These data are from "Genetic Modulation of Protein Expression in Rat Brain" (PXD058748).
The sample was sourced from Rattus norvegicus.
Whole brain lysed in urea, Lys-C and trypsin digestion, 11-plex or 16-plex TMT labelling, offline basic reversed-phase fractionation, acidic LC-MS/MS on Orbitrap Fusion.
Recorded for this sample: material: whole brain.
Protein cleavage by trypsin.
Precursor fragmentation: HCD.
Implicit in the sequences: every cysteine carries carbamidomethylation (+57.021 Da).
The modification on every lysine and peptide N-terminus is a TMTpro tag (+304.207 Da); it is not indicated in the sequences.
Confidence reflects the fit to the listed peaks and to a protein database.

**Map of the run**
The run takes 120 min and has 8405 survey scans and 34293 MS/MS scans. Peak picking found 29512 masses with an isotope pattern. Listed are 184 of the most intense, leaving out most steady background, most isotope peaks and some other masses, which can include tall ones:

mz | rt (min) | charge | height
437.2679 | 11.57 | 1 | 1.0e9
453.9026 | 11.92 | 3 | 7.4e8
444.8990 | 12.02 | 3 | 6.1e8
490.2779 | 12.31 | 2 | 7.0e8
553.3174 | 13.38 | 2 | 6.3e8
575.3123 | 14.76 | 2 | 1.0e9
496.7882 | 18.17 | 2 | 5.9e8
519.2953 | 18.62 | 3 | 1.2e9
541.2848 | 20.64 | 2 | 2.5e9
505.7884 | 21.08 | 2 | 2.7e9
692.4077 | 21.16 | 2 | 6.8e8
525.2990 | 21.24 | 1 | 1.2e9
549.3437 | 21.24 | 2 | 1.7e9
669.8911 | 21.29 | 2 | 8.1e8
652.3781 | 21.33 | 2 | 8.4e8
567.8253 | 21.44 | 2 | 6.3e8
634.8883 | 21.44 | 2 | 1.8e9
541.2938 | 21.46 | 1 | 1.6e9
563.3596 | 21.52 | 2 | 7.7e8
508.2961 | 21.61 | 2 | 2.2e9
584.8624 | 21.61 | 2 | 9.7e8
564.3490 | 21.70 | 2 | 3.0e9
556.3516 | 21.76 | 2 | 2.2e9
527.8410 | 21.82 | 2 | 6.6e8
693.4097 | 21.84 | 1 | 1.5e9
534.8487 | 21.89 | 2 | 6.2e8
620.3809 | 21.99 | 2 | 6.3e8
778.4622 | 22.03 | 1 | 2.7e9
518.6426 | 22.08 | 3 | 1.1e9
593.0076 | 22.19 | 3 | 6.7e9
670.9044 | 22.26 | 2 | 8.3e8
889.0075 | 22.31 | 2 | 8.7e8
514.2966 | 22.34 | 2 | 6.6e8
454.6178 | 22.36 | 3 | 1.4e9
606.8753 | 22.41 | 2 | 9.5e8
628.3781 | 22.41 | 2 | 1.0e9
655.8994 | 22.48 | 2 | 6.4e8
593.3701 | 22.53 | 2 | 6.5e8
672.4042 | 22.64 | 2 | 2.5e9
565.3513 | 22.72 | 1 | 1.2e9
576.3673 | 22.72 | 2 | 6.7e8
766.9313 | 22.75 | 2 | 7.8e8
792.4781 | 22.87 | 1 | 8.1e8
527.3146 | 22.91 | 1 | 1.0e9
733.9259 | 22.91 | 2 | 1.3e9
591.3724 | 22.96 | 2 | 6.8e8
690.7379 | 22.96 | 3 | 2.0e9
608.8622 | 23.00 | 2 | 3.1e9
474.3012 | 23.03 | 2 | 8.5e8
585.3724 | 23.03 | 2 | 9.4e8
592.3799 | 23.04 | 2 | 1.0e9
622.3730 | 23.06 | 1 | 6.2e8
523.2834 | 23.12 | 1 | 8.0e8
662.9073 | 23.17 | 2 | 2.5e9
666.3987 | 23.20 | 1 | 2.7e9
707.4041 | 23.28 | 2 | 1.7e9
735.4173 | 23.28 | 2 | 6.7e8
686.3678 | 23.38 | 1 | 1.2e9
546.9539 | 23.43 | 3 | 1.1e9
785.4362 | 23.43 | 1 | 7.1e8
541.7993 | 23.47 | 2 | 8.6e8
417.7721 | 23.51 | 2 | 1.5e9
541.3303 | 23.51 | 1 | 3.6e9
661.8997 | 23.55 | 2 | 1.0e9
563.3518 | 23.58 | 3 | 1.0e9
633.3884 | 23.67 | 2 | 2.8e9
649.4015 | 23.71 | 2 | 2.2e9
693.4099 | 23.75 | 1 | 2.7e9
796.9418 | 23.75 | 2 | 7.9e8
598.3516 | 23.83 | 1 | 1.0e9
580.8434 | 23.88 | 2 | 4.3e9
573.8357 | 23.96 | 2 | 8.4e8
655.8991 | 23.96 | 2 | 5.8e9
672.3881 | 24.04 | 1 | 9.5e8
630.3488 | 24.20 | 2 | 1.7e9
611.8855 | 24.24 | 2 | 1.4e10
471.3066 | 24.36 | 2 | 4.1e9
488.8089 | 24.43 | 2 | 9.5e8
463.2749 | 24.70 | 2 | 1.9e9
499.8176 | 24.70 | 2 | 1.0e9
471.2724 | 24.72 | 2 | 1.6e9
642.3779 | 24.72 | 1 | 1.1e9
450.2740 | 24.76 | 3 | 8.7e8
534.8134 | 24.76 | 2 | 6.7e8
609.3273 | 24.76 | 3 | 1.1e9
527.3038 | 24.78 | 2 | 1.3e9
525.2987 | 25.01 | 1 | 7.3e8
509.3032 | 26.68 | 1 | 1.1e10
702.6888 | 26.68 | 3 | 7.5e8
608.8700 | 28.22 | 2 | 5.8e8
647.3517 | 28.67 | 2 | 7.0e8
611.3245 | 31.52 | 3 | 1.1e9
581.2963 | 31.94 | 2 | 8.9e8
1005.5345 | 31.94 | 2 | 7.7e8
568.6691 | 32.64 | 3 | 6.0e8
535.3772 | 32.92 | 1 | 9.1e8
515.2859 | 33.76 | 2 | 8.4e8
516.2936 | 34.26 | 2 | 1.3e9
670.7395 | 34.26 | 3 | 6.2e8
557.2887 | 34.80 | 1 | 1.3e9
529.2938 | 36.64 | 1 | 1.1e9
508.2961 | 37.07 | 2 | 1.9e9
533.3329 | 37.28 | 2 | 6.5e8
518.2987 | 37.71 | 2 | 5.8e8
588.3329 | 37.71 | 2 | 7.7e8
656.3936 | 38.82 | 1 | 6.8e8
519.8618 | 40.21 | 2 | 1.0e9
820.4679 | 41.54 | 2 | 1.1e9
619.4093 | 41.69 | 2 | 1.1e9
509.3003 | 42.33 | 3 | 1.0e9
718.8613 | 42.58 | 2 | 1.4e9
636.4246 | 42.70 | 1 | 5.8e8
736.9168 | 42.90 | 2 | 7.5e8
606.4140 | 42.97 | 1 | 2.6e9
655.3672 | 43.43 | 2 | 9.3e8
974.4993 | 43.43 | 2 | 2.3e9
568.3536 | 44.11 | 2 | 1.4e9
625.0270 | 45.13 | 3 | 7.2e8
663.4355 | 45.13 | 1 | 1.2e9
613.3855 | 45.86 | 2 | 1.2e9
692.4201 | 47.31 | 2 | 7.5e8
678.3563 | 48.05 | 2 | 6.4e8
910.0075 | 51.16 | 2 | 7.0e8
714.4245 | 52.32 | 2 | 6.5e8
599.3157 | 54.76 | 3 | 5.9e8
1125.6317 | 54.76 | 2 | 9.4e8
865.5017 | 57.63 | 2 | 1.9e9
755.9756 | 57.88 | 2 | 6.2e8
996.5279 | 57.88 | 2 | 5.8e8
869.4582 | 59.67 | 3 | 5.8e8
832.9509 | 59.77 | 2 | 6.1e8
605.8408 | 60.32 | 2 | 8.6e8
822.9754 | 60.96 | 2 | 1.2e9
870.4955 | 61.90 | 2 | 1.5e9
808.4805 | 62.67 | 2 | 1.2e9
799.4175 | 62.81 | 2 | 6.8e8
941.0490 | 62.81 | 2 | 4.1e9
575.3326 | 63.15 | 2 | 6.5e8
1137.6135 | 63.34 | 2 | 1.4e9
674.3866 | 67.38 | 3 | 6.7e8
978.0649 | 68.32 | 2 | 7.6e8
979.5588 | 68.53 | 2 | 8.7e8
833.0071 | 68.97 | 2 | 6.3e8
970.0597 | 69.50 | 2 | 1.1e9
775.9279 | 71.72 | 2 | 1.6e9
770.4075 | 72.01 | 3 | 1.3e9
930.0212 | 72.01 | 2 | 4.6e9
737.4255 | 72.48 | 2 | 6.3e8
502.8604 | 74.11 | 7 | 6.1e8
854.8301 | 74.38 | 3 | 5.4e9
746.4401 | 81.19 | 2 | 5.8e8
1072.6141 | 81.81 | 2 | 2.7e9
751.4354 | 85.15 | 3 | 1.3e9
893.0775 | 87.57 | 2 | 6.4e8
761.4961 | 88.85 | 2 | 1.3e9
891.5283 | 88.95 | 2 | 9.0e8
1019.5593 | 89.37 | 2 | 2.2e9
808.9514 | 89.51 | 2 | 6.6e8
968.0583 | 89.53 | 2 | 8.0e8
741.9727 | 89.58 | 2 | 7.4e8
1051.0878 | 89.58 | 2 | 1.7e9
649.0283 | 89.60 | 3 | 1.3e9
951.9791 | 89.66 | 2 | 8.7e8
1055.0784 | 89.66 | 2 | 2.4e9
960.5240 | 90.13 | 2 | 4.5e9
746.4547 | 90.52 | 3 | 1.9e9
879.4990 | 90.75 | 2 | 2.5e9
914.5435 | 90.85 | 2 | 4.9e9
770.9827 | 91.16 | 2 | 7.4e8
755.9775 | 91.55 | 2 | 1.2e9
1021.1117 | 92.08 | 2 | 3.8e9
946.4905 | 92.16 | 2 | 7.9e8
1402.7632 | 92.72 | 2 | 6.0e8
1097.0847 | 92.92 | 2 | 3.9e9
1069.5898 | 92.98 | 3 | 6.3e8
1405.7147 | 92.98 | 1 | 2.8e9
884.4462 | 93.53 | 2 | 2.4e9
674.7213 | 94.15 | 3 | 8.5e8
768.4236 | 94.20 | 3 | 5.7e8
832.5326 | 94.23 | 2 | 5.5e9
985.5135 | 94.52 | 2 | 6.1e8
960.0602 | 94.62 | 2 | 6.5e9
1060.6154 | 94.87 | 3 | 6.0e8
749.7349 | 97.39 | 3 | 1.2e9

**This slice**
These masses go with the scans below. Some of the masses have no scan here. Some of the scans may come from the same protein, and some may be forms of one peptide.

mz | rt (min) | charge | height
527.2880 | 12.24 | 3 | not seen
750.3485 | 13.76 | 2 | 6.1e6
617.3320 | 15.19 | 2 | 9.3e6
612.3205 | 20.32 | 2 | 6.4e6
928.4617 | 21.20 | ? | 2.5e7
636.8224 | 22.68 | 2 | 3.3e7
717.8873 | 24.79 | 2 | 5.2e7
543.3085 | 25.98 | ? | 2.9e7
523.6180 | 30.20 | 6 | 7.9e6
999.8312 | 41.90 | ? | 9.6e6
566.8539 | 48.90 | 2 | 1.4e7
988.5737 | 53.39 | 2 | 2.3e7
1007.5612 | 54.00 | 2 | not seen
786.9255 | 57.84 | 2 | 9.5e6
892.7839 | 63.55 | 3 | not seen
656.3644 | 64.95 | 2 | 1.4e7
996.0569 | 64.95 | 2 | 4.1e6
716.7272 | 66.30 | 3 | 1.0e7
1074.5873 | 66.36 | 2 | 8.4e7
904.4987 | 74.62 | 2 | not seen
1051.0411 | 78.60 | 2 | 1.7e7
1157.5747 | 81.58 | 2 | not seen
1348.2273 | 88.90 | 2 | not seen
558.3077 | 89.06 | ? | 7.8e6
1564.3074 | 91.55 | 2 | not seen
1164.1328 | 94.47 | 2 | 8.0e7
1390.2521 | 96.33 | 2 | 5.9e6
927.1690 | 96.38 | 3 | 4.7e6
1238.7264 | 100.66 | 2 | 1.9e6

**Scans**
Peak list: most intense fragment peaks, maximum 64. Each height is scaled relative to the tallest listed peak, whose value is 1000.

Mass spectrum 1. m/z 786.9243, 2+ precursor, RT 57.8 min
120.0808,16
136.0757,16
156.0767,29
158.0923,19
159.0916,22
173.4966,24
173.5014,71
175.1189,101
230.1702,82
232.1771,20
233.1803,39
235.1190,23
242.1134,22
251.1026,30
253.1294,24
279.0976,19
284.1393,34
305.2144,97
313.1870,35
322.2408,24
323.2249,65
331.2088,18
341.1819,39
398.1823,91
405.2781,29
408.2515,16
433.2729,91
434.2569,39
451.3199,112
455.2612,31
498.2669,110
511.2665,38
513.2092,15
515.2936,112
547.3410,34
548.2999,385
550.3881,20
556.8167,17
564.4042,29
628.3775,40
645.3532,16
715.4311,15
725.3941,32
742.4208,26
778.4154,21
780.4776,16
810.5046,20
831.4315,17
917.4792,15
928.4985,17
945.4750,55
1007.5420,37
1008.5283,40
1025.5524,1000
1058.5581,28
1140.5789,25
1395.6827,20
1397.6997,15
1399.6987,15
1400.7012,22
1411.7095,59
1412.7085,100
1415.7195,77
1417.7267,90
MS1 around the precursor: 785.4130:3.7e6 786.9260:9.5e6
Possible sequences:
- QDPWNLPSGVR - 99%
Interpreted peaks:
mz,ion
175.1189,y1
331.2088,y3
515.2936,y5
628.3775,y6
742.4208,y7
928.4985,y8
1025.5524,y9
1140.5789,y10
433.2729,b1
548.2999,b2
645.3532,b3
831.4315,b4
945.4750,b5
1058.5581,b6
158.0923,y1-NH3
498.2669,y5-NH3
725.3941,y7-NH3
1007.5420,y9-H2O
1008.5283,y9-NH3
405.2781,a1
917.4792,a5
778.4154,precursor-NH3++
242.1134,internal-PSG
284.1393,internal-PW
341.1819,internal-PSGV
398.1823,internal-PWN
511.2665,internal-PWNL
513.2092,internal-DPWN
159.0916,imm(W)
305.2144,whole tag

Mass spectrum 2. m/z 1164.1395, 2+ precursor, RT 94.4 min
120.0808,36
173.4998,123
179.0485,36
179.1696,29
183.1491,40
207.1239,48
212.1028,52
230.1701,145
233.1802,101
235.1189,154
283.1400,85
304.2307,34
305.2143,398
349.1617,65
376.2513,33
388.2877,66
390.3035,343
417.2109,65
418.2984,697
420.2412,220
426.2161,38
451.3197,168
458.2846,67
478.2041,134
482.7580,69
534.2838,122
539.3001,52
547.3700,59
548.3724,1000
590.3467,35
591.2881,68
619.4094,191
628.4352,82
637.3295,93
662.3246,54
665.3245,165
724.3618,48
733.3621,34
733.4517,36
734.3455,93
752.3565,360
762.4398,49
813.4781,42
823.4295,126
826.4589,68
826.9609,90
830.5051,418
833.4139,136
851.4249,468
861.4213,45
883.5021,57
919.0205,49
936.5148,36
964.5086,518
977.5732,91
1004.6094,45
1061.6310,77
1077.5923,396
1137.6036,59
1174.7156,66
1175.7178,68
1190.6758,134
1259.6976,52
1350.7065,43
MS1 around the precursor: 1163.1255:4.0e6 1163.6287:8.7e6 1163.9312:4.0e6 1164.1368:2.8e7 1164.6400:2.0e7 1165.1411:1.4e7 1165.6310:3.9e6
Possible sequences:
- DNMSVILICFPNAPK - 99%
Interpreted peaks:
mz,ion
451.3197,y1
548.3724,y2
619.4094,y3
733.4517,y4
830.5051,y5
977.5732,y6
1137.6036,y7
420.2412,b1
534.2838,b2
665.3245,b3
752.3565,b4
851.4249,b5
964.5086,b6
1077.5923,b7
1190.6758,b8
1350.7065,b9
813.4781,y5-NH3
734.3455,b4-H2O
833.4139,b5-H2O
637.3295,a3
724.3618,a4
823.4295,a5
936.5148,a6
212.1028,internal-PN
283.1400,internal-PNA
120.0808,imm(F)
305.2143,whole tag

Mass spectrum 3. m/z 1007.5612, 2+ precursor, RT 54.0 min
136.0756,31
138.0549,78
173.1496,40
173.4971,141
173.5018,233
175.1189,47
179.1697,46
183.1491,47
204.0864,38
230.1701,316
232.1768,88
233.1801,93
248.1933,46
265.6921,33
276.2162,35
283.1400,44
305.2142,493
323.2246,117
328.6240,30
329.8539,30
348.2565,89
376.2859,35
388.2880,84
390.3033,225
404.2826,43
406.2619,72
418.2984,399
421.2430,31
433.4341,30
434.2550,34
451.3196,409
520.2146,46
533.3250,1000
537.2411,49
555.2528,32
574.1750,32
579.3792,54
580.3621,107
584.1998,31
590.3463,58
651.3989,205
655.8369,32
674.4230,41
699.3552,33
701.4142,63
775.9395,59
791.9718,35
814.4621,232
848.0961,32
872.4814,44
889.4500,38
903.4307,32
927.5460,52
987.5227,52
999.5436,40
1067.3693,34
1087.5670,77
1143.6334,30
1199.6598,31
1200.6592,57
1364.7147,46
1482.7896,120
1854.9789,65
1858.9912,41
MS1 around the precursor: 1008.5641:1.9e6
Possible sequences:
- IDPANGNTIYAEK - 99%
Interpreted peaks:
mz,ion
451.3196,y1
580.3621,y2
651.3989,y3
814.4621,y4
927.5460,y5
1199.6598,y8
418.2984,b1
533.3250,b2
701.4142,b4
872.4814,b6
1087.5670,b8
1200.6592,b9
390.3033,a1
283.1400,internal-PAN
555.2528,internal-PANGNT
136.0756,imm(Y)
305.2142,whole tag

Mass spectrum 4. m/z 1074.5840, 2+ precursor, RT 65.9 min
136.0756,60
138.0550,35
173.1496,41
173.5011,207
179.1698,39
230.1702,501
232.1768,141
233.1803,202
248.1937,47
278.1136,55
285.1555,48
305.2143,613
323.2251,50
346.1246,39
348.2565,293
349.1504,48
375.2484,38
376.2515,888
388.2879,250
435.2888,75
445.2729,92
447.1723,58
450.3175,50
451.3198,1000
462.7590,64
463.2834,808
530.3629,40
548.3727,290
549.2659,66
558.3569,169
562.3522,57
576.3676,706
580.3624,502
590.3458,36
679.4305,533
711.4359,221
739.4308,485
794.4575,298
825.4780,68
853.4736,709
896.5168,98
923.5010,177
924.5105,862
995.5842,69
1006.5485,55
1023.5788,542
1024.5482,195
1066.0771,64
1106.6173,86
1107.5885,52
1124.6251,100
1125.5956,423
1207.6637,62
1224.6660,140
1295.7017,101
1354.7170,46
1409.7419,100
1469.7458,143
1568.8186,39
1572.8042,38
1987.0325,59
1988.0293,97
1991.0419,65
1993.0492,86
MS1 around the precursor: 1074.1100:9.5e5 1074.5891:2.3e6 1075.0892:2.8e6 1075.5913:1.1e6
Possible sequences:
- ASLYNAVTTEDVEK - 99%
Interpreted peaks:
mz,ion
451.3198,y1
580.3624,y2
679.4305,y3
794.4575,y4
923.5010,y5
1024.5482,y6
1125.5956,y7
1224.6660,y8
1295.7017,y9
1409.7419,y10
1572.8042,y11
376.2515,b1
463.2834,b2
576.3676,b3
739.4308,b4
853.4736,b5
924.5105,b6
1023.5788,b7
1124.6251,b8
1354.7170,b10
1469.7458,b11
1568.8186,b12
562.3522,y2-H2O
445.2729,b2-H2O
558.3569,b3-H2O
1006.5485,b7-NH3
1106.6173,b8-H2O
1207.6637,b9-H2O
348.2565,a1
435.2888,a2
548.3727,a3
711.4359,a4
825.4780,a5
896.5168,a6
995.5842,a7
1066.0771,precursor-NH3++
278.1136,internal-YN
285.1555,internal-NAV
346.1246,internal-TED
349.1504,internal-YNA
447.1723,internal-TTED
136.0756,imm(Y)
305.2143,whole tag

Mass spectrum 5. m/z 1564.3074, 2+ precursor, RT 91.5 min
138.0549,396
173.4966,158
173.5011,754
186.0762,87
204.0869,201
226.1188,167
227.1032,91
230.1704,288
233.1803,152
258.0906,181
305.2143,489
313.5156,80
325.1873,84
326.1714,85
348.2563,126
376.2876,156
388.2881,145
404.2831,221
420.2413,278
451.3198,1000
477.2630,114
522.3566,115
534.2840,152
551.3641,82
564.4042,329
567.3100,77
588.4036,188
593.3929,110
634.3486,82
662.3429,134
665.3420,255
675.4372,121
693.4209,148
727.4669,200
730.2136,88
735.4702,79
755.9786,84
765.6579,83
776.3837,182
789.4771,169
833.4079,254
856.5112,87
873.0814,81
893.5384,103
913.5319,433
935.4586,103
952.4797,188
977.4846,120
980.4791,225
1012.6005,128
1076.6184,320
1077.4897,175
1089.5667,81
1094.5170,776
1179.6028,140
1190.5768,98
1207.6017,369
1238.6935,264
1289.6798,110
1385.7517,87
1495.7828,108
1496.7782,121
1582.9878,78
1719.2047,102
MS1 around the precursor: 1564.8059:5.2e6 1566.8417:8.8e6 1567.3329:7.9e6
Possible sequences:
- DGGQNGFNIPQVTPCPEVGEYLK - 99%
Interpreted peaks:
mz,ion
451.3198,y1
564.4042,y2
727.4669,y3
856.5112,y4
913.5319,y5
1012.6005,y6
1238.6935,y8
1495.7828,y10
420.2413,b1
477.2630,b2
534.2840,b3
662.3429,b4
776.3837,b5
833.4079,b6
980.4791,b7
1094.5170,b8
1207.6017,b9
1077.4897,b8-NH3
1190.5768,b9-NH3
634.3486,a4
952.4797,a7
1179.6028,a9
226.1188,internal-PQ
227.1032,internal-PE
258.0906,internal-PC
325.1873,internal-NIP
326.1714,internal-PEV
305.2143,whole tag
1496.7782,y10 isotope

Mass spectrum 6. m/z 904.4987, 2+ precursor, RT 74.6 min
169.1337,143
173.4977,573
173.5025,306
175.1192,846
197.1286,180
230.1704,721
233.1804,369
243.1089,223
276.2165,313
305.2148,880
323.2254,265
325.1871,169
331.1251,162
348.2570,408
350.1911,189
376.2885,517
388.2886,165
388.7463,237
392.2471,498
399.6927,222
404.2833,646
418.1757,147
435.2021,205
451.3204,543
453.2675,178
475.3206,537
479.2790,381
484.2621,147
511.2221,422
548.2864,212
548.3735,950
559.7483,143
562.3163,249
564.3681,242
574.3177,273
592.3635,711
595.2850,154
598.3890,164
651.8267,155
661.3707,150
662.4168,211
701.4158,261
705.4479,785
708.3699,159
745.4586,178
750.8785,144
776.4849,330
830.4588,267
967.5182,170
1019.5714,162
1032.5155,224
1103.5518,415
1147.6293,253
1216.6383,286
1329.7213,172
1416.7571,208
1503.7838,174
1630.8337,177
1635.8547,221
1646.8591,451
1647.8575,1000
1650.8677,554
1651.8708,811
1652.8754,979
Possible sequences:
- SSLLAENQILMER - 99%
Interpreted peaks:
mz,ion
175.1192,y1
435.2021,y3
548.2864,y4
661.3707,y5
1032.5155,y8
1103.5518,y9
1216.6383,y10
1329.7213,y11
1416.7571,y12
392.2471,b1
479.2790,b2
592.3635,b3
705.4479,b4
776.4849,b5
1019.5714,b7
1147.6293,b8
418.1757,y3-NH3
564.3681,a3
305.2148,whole tag

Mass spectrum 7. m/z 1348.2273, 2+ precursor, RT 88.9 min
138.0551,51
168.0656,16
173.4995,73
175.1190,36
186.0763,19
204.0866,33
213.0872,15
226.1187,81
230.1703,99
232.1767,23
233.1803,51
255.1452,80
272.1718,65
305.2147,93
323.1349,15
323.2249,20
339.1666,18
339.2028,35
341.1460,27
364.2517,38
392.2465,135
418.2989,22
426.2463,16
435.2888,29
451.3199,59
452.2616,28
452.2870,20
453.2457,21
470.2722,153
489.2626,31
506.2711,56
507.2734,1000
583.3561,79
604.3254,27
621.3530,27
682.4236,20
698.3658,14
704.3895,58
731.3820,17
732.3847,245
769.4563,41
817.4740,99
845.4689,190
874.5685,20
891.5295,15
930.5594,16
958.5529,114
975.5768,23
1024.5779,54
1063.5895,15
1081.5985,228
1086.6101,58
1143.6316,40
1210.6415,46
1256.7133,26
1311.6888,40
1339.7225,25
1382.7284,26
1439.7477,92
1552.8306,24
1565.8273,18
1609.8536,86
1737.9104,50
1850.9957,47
Possible sequences:
- SDPQILQGLGATEGPGTSVLPTPR - 99%
Interpreted peaks:
mz,ion
175.1190,y1
272.1718,y2
470.2722,y4
583.3561,y5
682.4236,y6
769.4563,y7
1024.5779,y10
1081.5985,y11
1210.6415,y12
1311.6888,y13
1382.7284,y14
1439.7477,y15
1552.8306,y16
1609.8536,y17
1737.9104,y18
1850.9957,y19
392.2465,b1
507.2734,b2
604.3254,b3
732.3847,b4
845.4689,b5
958.5529,b6
1086.6101,b7
1143.6316,b8
1256.7133,b9
255.1452,y2-NH3
452.2616,y4-H2O
453.2457,y4-NH3
1063.5895,y11-H2O
489.2626,b2-H2O
364.2517,a1
704.3895,a4
817.4740,a5
930.5594,a6
1339.7225,precursor-NH3++
213.0872,internal-DP
226.1187,internal-PQ
339.2028,internal-PQI
341.1460,internal-DPQ
452.2870,internal-PQIL
305.2147,whole tag

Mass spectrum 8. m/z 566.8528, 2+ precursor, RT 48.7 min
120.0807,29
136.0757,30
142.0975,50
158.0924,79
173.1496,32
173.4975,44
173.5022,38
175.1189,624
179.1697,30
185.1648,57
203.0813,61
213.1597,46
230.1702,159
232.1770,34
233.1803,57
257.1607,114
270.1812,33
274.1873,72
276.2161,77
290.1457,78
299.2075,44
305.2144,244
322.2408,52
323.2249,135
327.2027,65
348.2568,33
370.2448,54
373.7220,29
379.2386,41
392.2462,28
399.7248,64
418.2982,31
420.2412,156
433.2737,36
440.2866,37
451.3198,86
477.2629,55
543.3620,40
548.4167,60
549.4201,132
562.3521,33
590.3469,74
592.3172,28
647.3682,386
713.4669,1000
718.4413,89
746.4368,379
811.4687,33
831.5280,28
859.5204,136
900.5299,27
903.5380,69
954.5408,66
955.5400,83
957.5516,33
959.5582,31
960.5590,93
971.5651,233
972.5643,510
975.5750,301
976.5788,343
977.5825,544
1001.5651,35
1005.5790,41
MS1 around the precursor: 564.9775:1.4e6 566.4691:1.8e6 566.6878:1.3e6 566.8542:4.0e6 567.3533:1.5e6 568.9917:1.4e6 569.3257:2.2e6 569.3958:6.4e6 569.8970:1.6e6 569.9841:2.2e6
Possible sequences:
- DGLGVIVR - 99%
Interpreted peaks:
mz,ion
175.1189,y1
274.1873,y2
543.3620,y5
713.4669,y7
420.2412,b1
477.2629,b2
590.3469,b3
647.3682,b4
746.4368,b5
859.5204,b6
158.0924,y1-NH3
257.1607,y2-NH3
370.2448,y3-NH3
392.2462,a1
562.3521,a3
718.4413,a5
831.5280,a6
185.1648,internal-VI-CO
213.1597,internal-VI
270.1812,internal-LGV
327.2027,internal-GLGV
305.2144,whole tag

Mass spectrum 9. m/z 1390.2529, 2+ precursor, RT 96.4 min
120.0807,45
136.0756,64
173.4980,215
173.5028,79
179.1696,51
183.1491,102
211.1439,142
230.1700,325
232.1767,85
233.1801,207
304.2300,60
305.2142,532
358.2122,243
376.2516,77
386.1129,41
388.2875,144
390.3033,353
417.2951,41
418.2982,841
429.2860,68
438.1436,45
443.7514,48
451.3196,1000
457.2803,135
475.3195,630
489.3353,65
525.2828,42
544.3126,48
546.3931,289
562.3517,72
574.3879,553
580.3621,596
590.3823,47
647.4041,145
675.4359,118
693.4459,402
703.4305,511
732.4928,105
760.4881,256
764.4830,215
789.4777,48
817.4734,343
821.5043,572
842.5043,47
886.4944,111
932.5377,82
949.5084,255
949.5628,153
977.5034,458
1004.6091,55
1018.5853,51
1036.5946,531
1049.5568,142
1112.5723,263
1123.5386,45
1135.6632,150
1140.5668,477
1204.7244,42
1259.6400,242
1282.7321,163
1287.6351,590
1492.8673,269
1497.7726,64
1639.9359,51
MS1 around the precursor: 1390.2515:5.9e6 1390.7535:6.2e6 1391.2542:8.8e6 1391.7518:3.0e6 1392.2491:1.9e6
Possible sequences:
- LGVENCYFPIFVSQGALEK - 99%
Interpreted peaks:
mz,ion
451.3196,y1
580.3621,y2
693.4459,y3
764.4830,y4
821.5043,y5
949.5628,y6
1036.5946,y7
1135.6632,y8
1282.7321,y9
1492.8673,y11
1639.9359,y12
418.2982,b1
475.3195,b2
574.3879,b3
703.4305,b4
817.4734,b5
977.5034,b6
1140.5668,b7
1287.6351,b8
1497.7726,b10
562.3517,y2-H2O
675.4359,y3-H2O
932.5377,y6-NH3
1018.5853,y7-H2O
1123.5386,b7-NH3
390.3033,a1
546.3931,a3
789.4777,a5
949.5084,a6
1112.5723,a7
1259.6400,a8
183.1491,internal-PI-CO
211.1439,internal-PI
358.2122,internal-FPI
438.1436,internal-NCY
457.2803,internal-PIFV
544.3126,internal-PIFVS
120.0807,imm(F)
136.0756,imm(Y)
305.2142,whole tag

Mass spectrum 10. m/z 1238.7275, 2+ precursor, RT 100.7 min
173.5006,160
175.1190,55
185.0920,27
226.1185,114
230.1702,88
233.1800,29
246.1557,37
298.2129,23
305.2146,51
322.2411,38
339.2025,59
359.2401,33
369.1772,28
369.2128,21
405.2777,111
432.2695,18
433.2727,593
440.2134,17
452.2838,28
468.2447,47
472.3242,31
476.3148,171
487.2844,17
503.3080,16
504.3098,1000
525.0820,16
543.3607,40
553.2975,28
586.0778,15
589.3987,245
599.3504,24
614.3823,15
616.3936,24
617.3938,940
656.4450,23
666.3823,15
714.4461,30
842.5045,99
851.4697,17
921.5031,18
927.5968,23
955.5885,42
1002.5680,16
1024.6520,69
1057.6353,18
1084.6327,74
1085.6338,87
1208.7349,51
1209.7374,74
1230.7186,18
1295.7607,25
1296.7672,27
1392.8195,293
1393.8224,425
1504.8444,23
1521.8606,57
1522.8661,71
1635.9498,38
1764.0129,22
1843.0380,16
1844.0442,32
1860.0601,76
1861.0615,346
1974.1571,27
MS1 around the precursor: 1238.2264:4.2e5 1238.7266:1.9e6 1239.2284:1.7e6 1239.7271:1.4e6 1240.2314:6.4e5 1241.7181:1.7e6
Possible sequences:
- QALPQLEPSPSPSALLALLAR - 99%
Interpreted peaks:
mz,ion
175.1190,y1
246.1557,y2
359.2401,y3
472.3242,y4
543.3607,y5
656.4450,y6
927.5968,y9
1024.6520,y10
1208.7349,y12
1295.7607,y13
1392.8195,y14
1521.8606,y15
1860.0601,y18
433.2727,b1
504.3098,b2
617.3938,b3
714.4461,b4
842.5045,b5
955.5885,b6
1084.6327,b7
1504.8444,y15-NH3
1843.0380,y18-NH3
487.2844,b2-NH3
405.2777,a1
476.3148,a2
589.3987,a3
185.0920,internal-PS
226.1185,internal-PQ
298.2129,internal-ALL
339.2025,internal-LPQ
369.1772,internal-PSPS
369.2128,internal-PSAL
440.2134,internal-PSPSA
452.2838,internal-LPQL
468.2447,internal-PQLE
553.2975,internal-PSPSAL
305.2146,whole tag
1085.6338,b7 isotope
1209.7374,y12 isotope
1296.7672,y13 isotope
1393.8224,y14 isotope
1522.8661,y15 isotope
1844.0442,y18-NH3 isotope

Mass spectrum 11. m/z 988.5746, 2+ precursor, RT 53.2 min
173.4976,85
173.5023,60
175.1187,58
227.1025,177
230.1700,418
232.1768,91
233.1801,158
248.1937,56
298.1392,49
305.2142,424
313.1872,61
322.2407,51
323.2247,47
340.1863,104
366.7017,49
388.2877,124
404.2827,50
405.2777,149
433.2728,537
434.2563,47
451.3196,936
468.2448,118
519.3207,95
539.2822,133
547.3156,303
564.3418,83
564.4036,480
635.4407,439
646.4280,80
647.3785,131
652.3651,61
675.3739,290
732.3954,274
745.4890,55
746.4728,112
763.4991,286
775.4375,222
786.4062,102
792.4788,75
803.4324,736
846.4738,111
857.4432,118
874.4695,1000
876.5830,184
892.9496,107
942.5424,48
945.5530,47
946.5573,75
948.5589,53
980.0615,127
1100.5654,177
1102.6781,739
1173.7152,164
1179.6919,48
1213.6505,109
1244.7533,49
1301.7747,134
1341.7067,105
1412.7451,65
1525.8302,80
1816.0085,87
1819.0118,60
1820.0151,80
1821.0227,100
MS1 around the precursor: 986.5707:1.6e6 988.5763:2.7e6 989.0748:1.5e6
Possible sequences:
- QNQGAAPEIQALK - 99%
Interpreted peaks:
mz,ion
451.3196,y1
564.4036,y2
635.4407,y3
763.4991,y4
876.5830,y5
1102.6781,y7
1173.7152,y8
1244.7533,y9
1301.7747,y10
433.2728,b1
547.3156,b2
675.3739,b3
732.3954,b4
803.4324,b5
874.4695,b6
1100.5654,b8
1213.6505,b9
1341.7067,b10
1412.7451,b11
1525.8302,b12
745.4890,y4-H2O
746.4728,y4-NH3
786.4062,b5-NH3
857.4432,b6-NH3
405.2777,a1
519.3207,a2
647.3785,a3
775.4375,a5
846.4738,a6
980.0615,precursor-NH3++
227.1025,internal-PE
298.1392,internal-APE
313.1872,internal-IQA
340.1863,internal-PEI
468.2448,internal-PEIQ
539.2822,internal-PEIQA
652.3651,internal-PEIQAL
305.2142,whole tag

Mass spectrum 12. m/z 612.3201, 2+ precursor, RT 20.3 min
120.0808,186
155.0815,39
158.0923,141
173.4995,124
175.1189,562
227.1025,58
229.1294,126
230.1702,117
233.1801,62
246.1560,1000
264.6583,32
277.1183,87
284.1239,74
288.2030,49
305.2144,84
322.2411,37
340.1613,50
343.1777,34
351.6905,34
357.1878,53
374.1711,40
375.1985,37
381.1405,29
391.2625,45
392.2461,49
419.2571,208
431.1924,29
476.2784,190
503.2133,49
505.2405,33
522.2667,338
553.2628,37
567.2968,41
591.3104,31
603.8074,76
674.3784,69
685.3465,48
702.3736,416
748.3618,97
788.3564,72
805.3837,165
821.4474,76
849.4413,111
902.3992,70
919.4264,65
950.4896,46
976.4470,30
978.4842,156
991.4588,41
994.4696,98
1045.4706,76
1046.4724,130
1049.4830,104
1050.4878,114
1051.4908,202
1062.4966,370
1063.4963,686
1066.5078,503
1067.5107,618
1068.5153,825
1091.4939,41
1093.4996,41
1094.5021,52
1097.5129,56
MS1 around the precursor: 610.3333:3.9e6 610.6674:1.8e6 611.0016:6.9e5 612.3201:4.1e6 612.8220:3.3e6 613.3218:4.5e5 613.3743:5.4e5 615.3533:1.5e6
Possible sequences:
- NGPEFEAR - 99%
Interpreted peaks:
mz,ion
175.1189,y1
246.1560,y2
375.1985,y3
522.2667,y4
748.3618,y6
805.3837,y7
419.2571,b1
476.2784,b2
702.3736,b4
849.4413,b5
978.4842,b6
158.0923,y1-NH3
229.1294,y2-NH3
357.1878,y3-H2O
505.2405,y4-NH3
788.3564,y7-NH3
685.3465,b4-NH3
391.2625,a1
674.3784,a4
821.4474,a5
950.4896,a6
603.8074,precursor-NH3++
155.0815,internal-GP
227.1025,internal-PE
277.1183,internal-EF
284.1239,internal-GPE
374.1711,internal-PEF
431.1924,internal-GPEF
503.2133,internal-PEFE
120.0808,imm(F)
305.2144,whole tag

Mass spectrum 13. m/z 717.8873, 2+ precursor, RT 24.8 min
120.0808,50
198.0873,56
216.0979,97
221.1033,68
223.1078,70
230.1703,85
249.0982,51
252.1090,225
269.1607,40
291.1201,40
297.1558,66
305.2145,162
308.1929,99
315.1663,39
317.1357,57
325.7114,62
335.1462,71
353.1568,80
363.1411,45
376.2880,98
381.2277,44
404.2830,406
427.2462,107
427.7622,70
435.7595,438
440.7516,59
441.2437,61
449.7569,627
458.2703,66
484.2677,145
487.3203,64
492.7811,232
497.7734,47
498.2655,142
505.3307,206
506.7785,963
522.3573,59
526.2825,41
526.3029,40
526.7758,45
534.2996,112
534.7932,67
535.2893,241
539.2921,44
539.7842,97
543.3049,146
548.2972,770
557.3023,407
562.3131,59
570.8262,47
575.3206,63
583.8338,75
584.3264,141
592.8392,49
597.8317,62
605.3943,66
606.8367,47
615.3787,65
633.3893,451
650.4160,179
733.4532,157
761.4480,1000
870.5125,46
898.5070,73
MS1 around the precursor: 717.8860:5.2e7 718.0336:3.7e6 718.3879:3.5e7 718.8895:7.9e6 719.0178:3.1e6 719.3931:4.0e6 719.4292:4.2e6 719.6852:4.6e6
Possible sequences:
- VTQQHNTVFG - 99%
Interpreted peaks:
mz,ion
223.1078,y2
404.2830,b1
505.3307,b2
633.3893,b3
761.4480,b4
898.5070,b5
449.7569,b5++
506.7785,b6++
557.3023,b7++
606.8367,b8++
487.3203,b2-H2O
615.3787,b3-H2O
440.7516,b5-H2O++
441.2437,b5-NH3++
497.7734,b6-H2O++
498.2655,b6-NH3++
548.2972,b7-H2O++
597.8317,b8-H2O++
376.2880,a1
605.3943,a3
733.4532,a4
870.5125,a5
198.0873,internal-NT-H2O
216.0979,internal-NT
252.1090,internal-HN
297.1558,internal-NTV-H2O
315.1663,internal-NTV
335.1462,internal-HNT-H2O
353.1568,internal-HNT
120.0808,imm(F)
305.2145,whole tag

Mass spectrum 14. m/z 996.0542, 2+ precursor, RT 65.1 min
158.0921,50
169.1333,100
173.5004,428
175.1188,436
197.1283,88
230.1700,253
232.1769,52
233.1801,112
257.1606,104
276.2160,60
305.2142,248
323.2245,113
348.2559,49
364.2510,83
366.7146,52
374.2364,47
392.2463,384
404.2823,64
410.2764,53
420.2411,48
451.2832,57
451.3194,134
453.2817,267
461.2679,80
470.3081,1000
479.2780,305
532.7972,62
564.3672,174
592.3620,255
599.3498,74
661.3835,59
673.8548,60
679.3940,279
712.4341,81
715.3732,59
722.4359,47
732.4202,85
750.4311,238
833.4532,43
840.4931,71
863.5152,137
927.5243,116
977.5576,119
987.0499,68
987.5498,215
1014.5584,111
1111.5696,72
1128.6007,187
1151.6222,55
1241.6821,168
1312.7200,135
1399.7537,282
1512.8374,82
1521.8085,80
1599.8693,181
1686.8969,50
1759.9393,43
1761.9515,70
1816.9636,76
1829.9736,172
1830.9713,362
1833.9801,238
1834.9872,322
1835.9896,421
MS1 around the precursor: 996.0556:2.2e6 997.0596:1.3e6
Possible sequences:
- SSISALNSSQLEPVVR - 99%
Interpreted peaks:
mz,ion
175.1188,y1
470.3081,y4
599.3498,y5
712.4341,y6
840.4931,y7
927.5243,y8
1014.5584,y9
1128.6007,y10
1241.6821,y11
1312.7200,y12
1399.7537,y13
1512.8374,y14
1599.8693,y15
392.2463,b1
479.2780,b2
592.3620,b3
679.3940,b4
750.4311,b5
863.5152,b6
977.5576,b7
1151.6222,b9
1521.8085,b12
158.0921,y1-NH3
257.1606,y2-NH3
453.2817,y4-NH3
1111.5696,y10-NH3
461.2679,b2-H2O
661.3835,b4-H2O
732.4202,b5-H2O
364.2510,a1
451.2832,a2
564.3672,a3
722.4359,a5
987.0499,precursor-H2O++
987.5498,precursor-NH3++
169.1333,internal-PV-CO
197.1283,internal-PV
305.2142,whole tag

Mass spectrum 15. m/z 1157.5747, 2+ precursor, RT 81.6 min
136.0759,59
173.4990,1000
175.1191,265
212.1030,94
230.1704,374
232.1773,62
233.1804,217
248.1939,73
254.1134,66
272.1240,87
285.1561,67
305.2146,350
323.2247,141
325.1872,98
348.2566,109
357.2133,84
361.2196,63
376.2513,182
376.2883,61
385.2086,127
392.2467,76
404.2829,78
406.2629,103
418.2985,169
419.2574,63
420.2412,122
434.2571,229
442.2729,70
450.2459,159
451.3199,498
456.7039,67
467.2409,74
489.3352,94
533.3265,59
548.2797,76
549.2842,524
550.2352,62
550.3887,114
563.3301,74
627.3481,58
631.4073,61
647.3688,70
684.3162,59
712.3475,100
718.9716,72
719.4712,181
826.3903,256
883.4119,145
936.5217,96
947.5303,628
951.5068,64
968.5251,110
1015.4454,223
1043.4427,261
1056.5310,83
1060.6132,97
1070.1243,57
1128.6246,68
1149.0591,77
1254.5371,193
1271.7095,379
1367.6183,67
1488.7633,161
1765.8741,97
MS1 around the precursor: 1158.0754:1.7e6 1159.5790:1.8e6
Possible sequences:
- EDYNGCPNIPSSLIFQR - 99%
Interpreted peaks:
mz,ion
175.1191,y1
450.2459,y3
563.3301,y4
947.5303,y8
1060.6132,y9
1271.7095,y11
1488.7633,y13
1765.8741,y15
434.2571,b1
549.2842,b2
712.3475,b3
826.3903,b4
883.4119,b5
1043.4427,b6
1254.5371,b8
1367.6183,b9
627.3481,y11-H2O++
406.2629,a1
1015.4454,a6
1149.0591,precursor-NH3++
254.1134,internal-PSS-H2O
272.1240,internal-PSS
325.1872,internal-PNI
385.2086,internal-IPSS
136.0759,imm(Y)
305.2146,whole tag

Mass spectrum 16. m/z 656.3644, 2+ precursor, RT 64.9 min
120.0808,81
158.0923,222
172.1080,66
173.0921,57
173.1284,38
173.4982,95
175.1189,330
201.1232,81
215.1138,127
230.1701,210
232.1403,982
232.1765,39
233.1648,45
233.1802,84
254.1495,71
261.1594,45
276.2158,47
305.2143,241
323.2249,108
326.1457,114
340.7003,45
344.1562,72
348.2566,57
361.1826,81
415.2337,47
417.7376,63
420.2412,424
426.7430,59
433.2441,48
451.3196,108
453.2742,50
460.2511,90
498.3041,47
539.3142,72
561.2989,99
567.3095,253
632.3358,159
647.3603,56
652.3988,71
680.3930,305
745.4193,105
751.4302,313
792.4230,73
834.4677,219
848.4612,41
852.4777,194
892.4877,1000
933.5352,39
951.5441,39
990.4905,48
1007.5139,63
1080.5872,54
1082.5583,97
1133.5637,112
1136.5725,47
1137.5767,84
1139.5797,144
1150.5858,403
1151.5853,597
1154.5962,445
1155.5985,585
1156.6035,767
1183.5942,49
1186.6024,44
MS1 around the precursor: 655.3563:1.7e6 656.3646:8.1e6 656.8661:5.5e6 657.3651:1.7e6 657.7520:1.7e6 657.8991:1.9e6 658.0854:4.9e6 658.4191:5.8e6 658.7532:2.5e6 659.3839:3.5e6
Possible sequences:
- DFLATVEGR - 99%
Interpreted peaks:
mz,ion
175.1189,y1
232.1403,y2
361.1826,y3
460.2511,y4
561.2989,y5
632.3358,y6
745.4193,y7
892.4877,y8
420.2412,b1
567.3095,b2
680.3930,b3
751.4302,b4
852.4777,b5
951.5441,b6
1080.5872,b7
158.0923,y1-NH3
215.1138,y2-NH3
344.1562,y3-NH3
834.4677,b5-H2O
933.5352,b6-H2O
539.3142,a2
652.3988,a3
647.3603,precursor-H2O++
173.0921,internal-AT
173.1284,internal-TV-CO
201.1232,internal-TV
233.1648,internal-FL-CO
261.1594,internal-FL
433.2441,internal-FLAT
120.0808,imm(F)
305.2143,whole tag

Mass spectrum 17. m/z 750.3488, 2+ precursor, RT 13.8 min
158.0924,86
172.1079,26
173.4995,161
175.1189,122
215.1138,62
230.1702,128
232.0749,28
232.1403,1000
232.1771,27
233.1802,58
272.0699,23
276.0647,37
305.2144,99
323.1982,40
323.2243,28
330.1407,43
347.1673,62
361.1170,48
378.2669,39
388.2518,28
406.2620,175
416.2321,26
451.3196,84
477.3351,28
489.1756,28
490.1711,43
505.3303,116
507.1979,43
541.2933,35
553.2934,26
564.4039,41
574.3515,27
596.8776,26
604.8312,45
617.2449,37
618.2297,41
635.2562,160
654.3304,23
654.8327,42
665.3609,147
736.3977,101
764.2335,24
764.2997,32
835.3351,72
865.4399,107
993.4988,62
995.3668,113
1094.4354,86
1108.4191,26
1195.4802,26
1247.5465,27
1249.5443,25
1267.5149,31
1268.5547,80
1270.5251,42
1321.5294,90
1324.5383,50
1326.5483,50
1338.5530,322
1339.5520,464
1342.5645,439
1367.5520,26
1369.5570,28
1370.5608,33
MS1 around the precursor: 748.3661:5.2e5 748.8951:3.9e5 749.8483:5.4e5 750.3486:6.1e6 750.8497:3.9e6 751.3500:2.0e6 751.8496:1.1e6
Possible sequences:
- TVCAEQCDGR - 99%
Interpreted peaks:
mz,ion
175.1189,y1
232.1403,y2
347.1673,y3
507.1979,y4
635.2562,y5
764.2997,y6
835.3351,y7
995.3668,y8
1094.4354,y9
406.2620,b1
505.3303,b2
665.3609,b3
736.3977,b4
865.4399,b5
993.4988,b6
1268.5547,b8
158.0924,y1-NH3
215.1138,y2-NH3
330.1407,y3-NH3
490.1711,y4-NH3
617.2449,y5-H2O
618.2297,y5-NH3
378.2669,a1
477.3351,a2
232.0749,internal-CA
276.0647,internal-CD
361.1170,internal-CAE
489.1756,internal-CAEQ
305.2144,whole tag

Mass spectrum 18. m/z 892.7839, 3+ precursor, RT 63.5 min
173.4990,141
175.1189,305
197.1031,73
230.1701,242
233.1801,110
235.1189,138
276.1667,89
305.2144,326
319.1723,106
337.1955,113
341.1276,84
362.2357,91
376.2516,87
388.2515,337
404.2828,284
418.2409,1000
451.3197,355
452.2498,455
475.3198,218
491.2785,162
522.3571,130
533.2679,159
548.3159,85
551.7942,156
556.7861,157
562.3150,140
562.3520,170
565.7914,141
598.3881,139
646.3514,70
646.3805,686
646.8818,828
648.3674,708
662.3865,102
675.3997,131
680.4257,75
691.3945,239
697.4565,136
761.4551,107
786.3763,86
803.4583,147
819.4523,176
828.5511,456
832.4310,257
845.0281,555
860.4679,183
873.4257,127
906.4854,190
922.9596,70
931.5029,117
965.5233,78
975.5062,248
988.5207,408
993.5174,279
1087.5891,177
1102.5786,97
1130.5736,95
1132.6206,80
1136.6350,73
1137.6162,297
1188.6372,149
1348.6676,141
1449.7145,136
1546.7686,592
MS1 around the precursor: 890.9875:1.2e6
Possible sequences:
- VASEQSSHPTCTVGVWIDVGSR - 99%
Interpreted peaks:
mz,ion
175.1189,y1
319.1723,y3
418.2409,y4
533.2679,y5
646.3514,y6
832.4310,y7
931.5029,y8
988.5207,y9
1087.5891,y10
1188.6372,y11
1348.6676,y12
1449.7145,y13
1546.7686,y14
404.2828,b1
475.3198,b2
562.3520,b3
691.3945,b4
819.4523,b5
906.4854,b6
993.5174,b7
1130.5736,b8
565.7914,b8++
873.4257,b14++
922.9596,b15++
975.5062,b7-H2O
556.7861,b8-H2O++
786.3763,b12-H2O++
965.5233,a7
1102.5786,a8
235.1189,internal-HP
305.2144,whole tag

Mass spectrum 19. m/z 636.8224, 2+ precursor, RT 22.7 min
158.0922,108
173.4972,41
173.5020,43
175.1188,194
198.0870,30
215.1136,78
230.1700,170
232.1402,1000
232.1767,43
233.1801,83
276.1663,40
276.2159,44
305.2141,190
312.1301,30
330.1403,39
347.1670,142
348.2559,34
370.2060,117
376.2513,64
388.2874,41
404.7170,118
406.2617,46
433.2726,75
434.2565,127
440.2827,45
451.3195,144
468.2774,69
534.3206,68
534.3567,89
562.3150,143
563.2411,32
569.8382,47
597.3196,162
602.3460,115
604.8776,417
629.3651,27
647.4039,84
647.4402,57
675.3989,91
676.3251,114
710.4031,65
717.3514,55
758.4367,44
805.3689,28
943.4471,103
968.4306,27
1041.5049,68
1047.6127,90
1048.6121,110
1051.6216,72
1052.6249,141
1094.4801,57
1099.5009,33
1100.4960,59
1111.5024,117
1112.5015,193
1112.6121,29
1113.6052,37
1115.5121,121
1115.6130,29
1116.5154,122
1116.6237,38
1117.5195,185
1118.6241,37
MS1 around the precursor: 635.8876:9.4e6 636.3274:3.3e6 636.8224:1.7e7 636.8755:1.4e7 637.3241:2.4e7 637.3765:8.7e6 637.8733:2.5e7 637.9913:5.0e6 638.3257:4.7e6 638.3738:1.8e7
Possible sequences:
- YELSEDGR - 99%
Interpreted peaks:
mz,ion
175.1188,y1
232.1402,y2
347.1670,y3
563.2411,y5
676.3251,y6
805.3689,y7
468.2774,b1
597.3196,b2
710.4031,b3
1041.5049,b6
158.0922,y1-NH3
215.1136,y2-NH3
330.1403,y3-NH3
440.2827,a1
305.2141,whole tag

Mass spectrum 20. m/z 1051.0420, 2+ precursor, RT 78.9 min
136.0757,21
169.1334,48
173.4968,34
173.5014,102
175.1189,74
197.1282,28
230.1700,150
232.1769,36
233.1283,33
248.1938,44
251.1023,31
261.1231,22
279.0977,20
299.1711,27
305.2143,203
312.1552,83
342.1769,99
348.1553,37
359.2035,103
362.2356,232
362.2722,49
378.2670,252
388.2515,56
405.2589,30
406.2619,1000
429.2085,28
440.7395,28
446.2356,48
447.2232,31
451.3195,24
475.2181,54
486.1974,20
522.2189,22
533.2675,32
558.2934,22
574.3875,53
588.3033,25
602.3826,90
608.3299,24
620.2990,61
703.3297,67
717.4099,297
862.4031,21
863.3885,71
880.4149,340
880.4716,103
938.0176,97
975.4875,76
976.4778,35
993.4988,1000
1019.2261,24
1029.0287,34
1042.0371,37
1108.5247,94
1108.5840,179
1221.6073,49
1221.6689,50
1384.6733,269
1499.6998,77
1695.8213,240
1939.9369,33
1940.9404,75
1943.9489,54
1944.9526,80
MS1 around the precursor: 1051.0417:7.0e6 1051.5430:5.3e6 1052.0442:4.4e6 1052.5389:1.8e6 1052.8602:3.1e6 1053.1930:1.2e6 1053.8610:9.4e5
Possible sequences:
- TPVDYIDLPYSSSPSR - 99%
Interpreted peaks:
mz,ion
175.1189,y1
359.2035,y3
446.2356,y4
533.2675,y5
620.2990,y6
880.4149,y8
993.4988,y9
1108.5247,y10
1221.6073,y11
1384.6733,y12
1499.6998,y13
1695.8213,y15
406.2619,b1
602.3826,b3
717.4099,b4
880.4716,b5
1108.5840,b7
1221.6689,b8
342.1769,y3-NH3
429.2085,y4-NH3
862.4031,y8-H2O
863.3885,y8-NH3
975.4875,y9-H2O
976.4778,y9-NH3
378.2670,a1
574.3875,a3
1042.0371,precursor-H2O++
169.1334,internal-PV-CO
197.1282,internal-PV
233.1283,internal-PY-CO
251.1023,internal-YS
261.1231,internal-PY
279.0977,internal-DY
312.1552,internal-PVD
348.1553,internal-PYS
475.2181,internal-PVDY
522.2189,internal-PYSSS
588.3033,internal-PVDYI
703.3297,internal-PVDYID
136.0757,imm(Y)
305.2143,whole tag

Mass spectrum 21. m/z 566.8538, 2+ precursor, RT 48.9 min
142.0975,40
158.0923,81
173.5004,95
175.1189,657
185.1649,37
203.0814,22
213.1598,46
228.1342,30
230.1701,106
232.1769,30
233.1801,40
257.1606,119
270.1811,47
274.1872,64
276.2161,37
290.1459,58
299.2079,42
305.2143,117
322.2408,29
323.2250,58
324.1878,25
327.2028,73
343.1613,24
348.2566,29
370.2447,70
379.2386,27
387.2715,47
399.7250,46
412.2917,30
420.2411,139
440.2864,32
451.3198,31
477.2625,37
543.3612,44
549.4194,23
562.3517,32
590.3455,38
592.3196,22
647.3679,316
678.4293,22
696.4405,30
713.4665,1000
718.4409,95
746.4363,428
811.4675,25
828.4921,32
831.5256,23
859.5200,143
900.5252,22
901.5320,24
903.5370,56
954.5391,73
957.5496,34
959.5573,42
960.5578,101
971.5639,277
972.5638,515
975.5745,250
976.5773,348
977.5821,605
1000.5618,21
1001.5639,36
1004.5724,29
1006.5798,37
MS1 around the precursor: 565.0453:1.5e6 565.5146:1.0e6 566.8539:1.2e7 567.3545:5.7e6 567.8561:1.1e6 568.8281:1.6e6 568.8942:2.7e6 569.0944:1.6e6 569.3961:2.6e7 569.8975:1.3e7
Same precursor as scan 8 and at about the same time. Recurring here: scan 8's b3, b4, b5, b6, y1, y2, y5 and y7.
Possible sequences:
- DGLGVIVR - 99%
Interpreted peaks:
mz,ion
175.1189,y1
274.1872,y2
387.2715,y3
543.3612,y5
713.4665,y7
420.2411,b1
477.2625,b2
590.3455,b3
647.3679,b4
746.4363,b5
859.5200,b6
158.0923,y1-NH3
257.1606,y2-NH3
370.2447,y3-NH3
696.4405,y7-NH3
562.3517,a3
718.4409,a5
831.5256,a6
185.1649,internal-VI-CO
213.1598,internal-VI
228.1342,internal-GLG
270.1811,internal-LGV
327.2028,internal-GLGV
305.2143,whole tag

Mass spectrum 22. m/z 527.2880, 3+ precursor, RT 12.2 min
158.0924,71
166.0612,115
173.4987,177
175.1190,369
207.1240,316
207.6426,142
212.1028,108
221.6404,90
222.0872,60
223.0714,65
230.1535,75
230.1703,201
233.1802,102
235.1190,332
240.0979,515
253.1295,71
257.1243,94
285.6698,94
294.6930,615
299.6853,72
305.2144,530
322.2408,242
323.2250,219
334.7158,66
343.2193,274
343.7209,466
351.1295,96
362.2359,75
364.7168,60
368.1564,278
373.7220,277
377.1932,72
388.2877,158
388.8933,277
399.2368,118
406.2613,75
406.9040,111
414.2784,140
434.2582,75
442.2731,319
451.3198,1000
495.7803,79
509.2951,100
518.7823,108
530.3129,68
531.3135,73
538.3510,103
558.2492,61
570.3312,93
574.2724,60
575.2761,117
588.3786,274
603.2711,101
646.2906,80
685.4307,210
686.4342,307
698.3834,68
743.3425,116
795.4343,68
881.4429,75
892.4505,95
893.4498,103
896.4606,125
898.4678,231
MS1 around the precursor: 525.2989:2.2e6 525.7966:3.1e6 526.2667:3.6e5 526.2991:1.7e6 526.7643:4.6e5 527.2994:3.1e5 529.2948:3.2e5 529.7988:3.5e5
Possible sequences:
- HQQSPCSK - 98%
Interpreted peaks:
mz,ion
451.3198,y1
538.3510,y2
795.4343,y4
442.2731,b1
221.6404,b1++
570.3312,b2
285.6698,b2++
698.3834,b3
414.2784,a1
305.2144,whole tag

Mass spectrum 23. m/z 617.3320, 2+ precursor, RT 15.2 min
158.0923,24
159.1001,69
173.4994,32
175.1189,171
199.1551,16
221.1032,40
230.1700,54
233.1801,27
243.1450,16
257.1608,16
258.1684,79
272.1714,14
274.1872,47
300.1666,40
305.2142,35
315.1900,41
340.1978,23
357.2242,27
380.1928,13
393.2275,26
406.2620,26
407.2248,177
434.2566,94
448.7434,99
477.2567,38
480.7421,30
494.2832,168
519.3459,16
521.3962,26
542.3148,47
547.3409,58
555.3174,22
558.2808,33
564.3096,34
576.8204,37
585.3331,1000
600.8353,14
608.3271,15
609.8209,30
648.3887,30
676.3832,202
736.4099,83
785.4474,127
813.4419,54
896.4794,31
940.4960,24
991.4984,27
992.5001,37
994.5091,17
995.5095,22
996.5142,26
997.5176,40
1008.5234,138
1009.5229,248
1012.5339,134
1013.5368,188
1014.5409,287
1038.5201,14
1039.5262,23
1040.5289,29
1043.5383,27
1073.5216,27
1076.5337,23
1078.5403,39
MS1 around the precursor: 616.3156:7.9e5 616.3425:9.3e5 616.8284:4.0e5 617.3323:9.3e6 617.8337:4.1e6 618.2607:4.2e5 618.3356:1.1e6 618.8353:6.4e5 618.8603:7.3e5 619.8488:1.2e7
Possible sequences:
- ELEHM[Oxidation]VR - 98%
Interpreted peaks:
mz,ion
175.1189,y1
274.1872,y2
558.2808,y4
434.2566,b1
547.3409,b2
676.3832,b3
813.4419,b4
407.2248,b4++
480.7421,b5++
158.0923,y1-NH3
257.1608,y2-NH3
357.2242,y3-CH4SO
494.2832,y4-CH4SO
736.4099,y6-CH4SO
896.4794,b5-CH4SO
406.2620,a1
519.3459,a2
648.3887,a3
785.4474,a4
585.3331,precursor-CH4SO++
608.3271,precursor-H2O++
380.1928,internal-LEH
305.2142,whole tag

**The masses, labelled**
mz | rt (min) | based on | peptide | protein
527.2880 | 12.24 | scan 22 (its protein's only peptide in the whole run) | HQQSPCSK | Necab3 (rests on one peptide)
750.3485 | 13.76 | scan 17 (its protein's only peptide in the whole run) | TVCAEQCDGR | Erbb4 (rests on one peptide)
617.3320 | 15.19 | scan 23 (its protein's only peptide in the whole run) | ELEHM[Oxidation]VR | Dtd1 (rests on one peptide)
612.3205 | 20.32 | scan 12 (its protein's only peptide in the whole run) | NGPEFEAR | Sf3a1 (rests on one peptide)
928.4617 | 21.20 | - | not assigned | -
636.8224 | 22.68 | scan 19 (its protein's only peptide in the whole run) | YELSEDGR | Plcl1 (rests on one peptide)
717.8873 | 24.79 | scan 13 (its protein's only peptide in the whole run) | VTQQHNTVFG | Gmpr (rests on one peptide)
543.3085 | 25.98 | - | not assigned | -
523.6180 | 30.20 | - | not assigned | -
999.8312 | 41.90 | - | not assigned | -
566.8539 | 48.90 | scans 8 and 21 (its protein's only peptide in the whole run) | DGLGVIVR | Mpdz (rests on one peptide)
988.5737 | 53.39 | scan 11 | QNQGAAPEIQALK | Hook3
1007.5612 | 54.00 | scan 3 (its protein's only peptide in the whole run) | IDPANGNTIYAEK | RCG21088 (A6KDI4) (rests on one peptide)
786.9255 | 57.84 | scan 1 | QDPWNLPSGVR | Prex2
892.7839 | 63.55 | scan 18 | VASEQSSHPTCTVGVWIDVGSR | Uqcrc1
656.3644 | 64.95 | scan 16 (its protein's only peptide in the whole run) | DFLATVEGR | Gpkow (rests on one peptide)
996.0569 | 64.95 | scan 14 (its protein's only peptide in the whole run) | SSISALNSSQLEPVVR | Dock7 (rests on one peptide)
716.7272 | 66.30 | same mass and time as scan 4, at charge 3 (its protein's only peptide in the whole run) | ASLYNAVTTEDVEK | Psat1 (rests on one peptide)
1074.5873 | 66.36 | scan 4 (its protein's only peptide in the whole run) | ASLYNAVTTEDVEK | Psat1 (rests on one peptide)
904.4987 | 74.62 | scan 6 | SSLLAENQILMER | Hook3
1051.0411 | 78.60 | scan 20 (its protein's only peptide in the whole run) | TPVDYIDLPYSSSPSR | Sorbs1 (rests on one peptide)
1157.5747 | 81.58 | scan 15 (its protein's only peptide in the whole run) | EDYNGCPNIPSSLIFQR | Dock3 (rests on one peptide)
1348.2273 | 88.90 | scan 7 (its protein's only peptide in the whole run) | SDPQILQGLGATEGPGTSVLPTPR | Magee1 (rests on one peptide)
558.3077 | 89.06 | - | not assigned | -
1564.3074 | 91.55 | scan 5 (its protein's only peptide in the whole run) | DGGQNGFNIPQVTPCPEVGEYLK | Cyld (rests on one peptide)
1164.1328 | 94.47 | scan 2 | DNMSVILICFPNAPK | Ppm1a
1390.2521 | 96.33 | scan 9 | LGVENCYFPIFVSQGALEK | Eprs1
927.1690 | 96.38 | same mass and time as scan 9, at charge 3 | LGVENCYFPIFVSQGALEK | Eprs1
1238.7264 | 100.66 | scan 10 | QALPQLEPSPSPSALLALLAR | Camsap3

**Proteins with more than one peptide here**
- Scans 6 and 11: 2 peptides of Protein Hook homolog 3 (Hook3, A0A8I5ZWS4). These scans cover residues 214-226 and 622-634 of its 725 residues.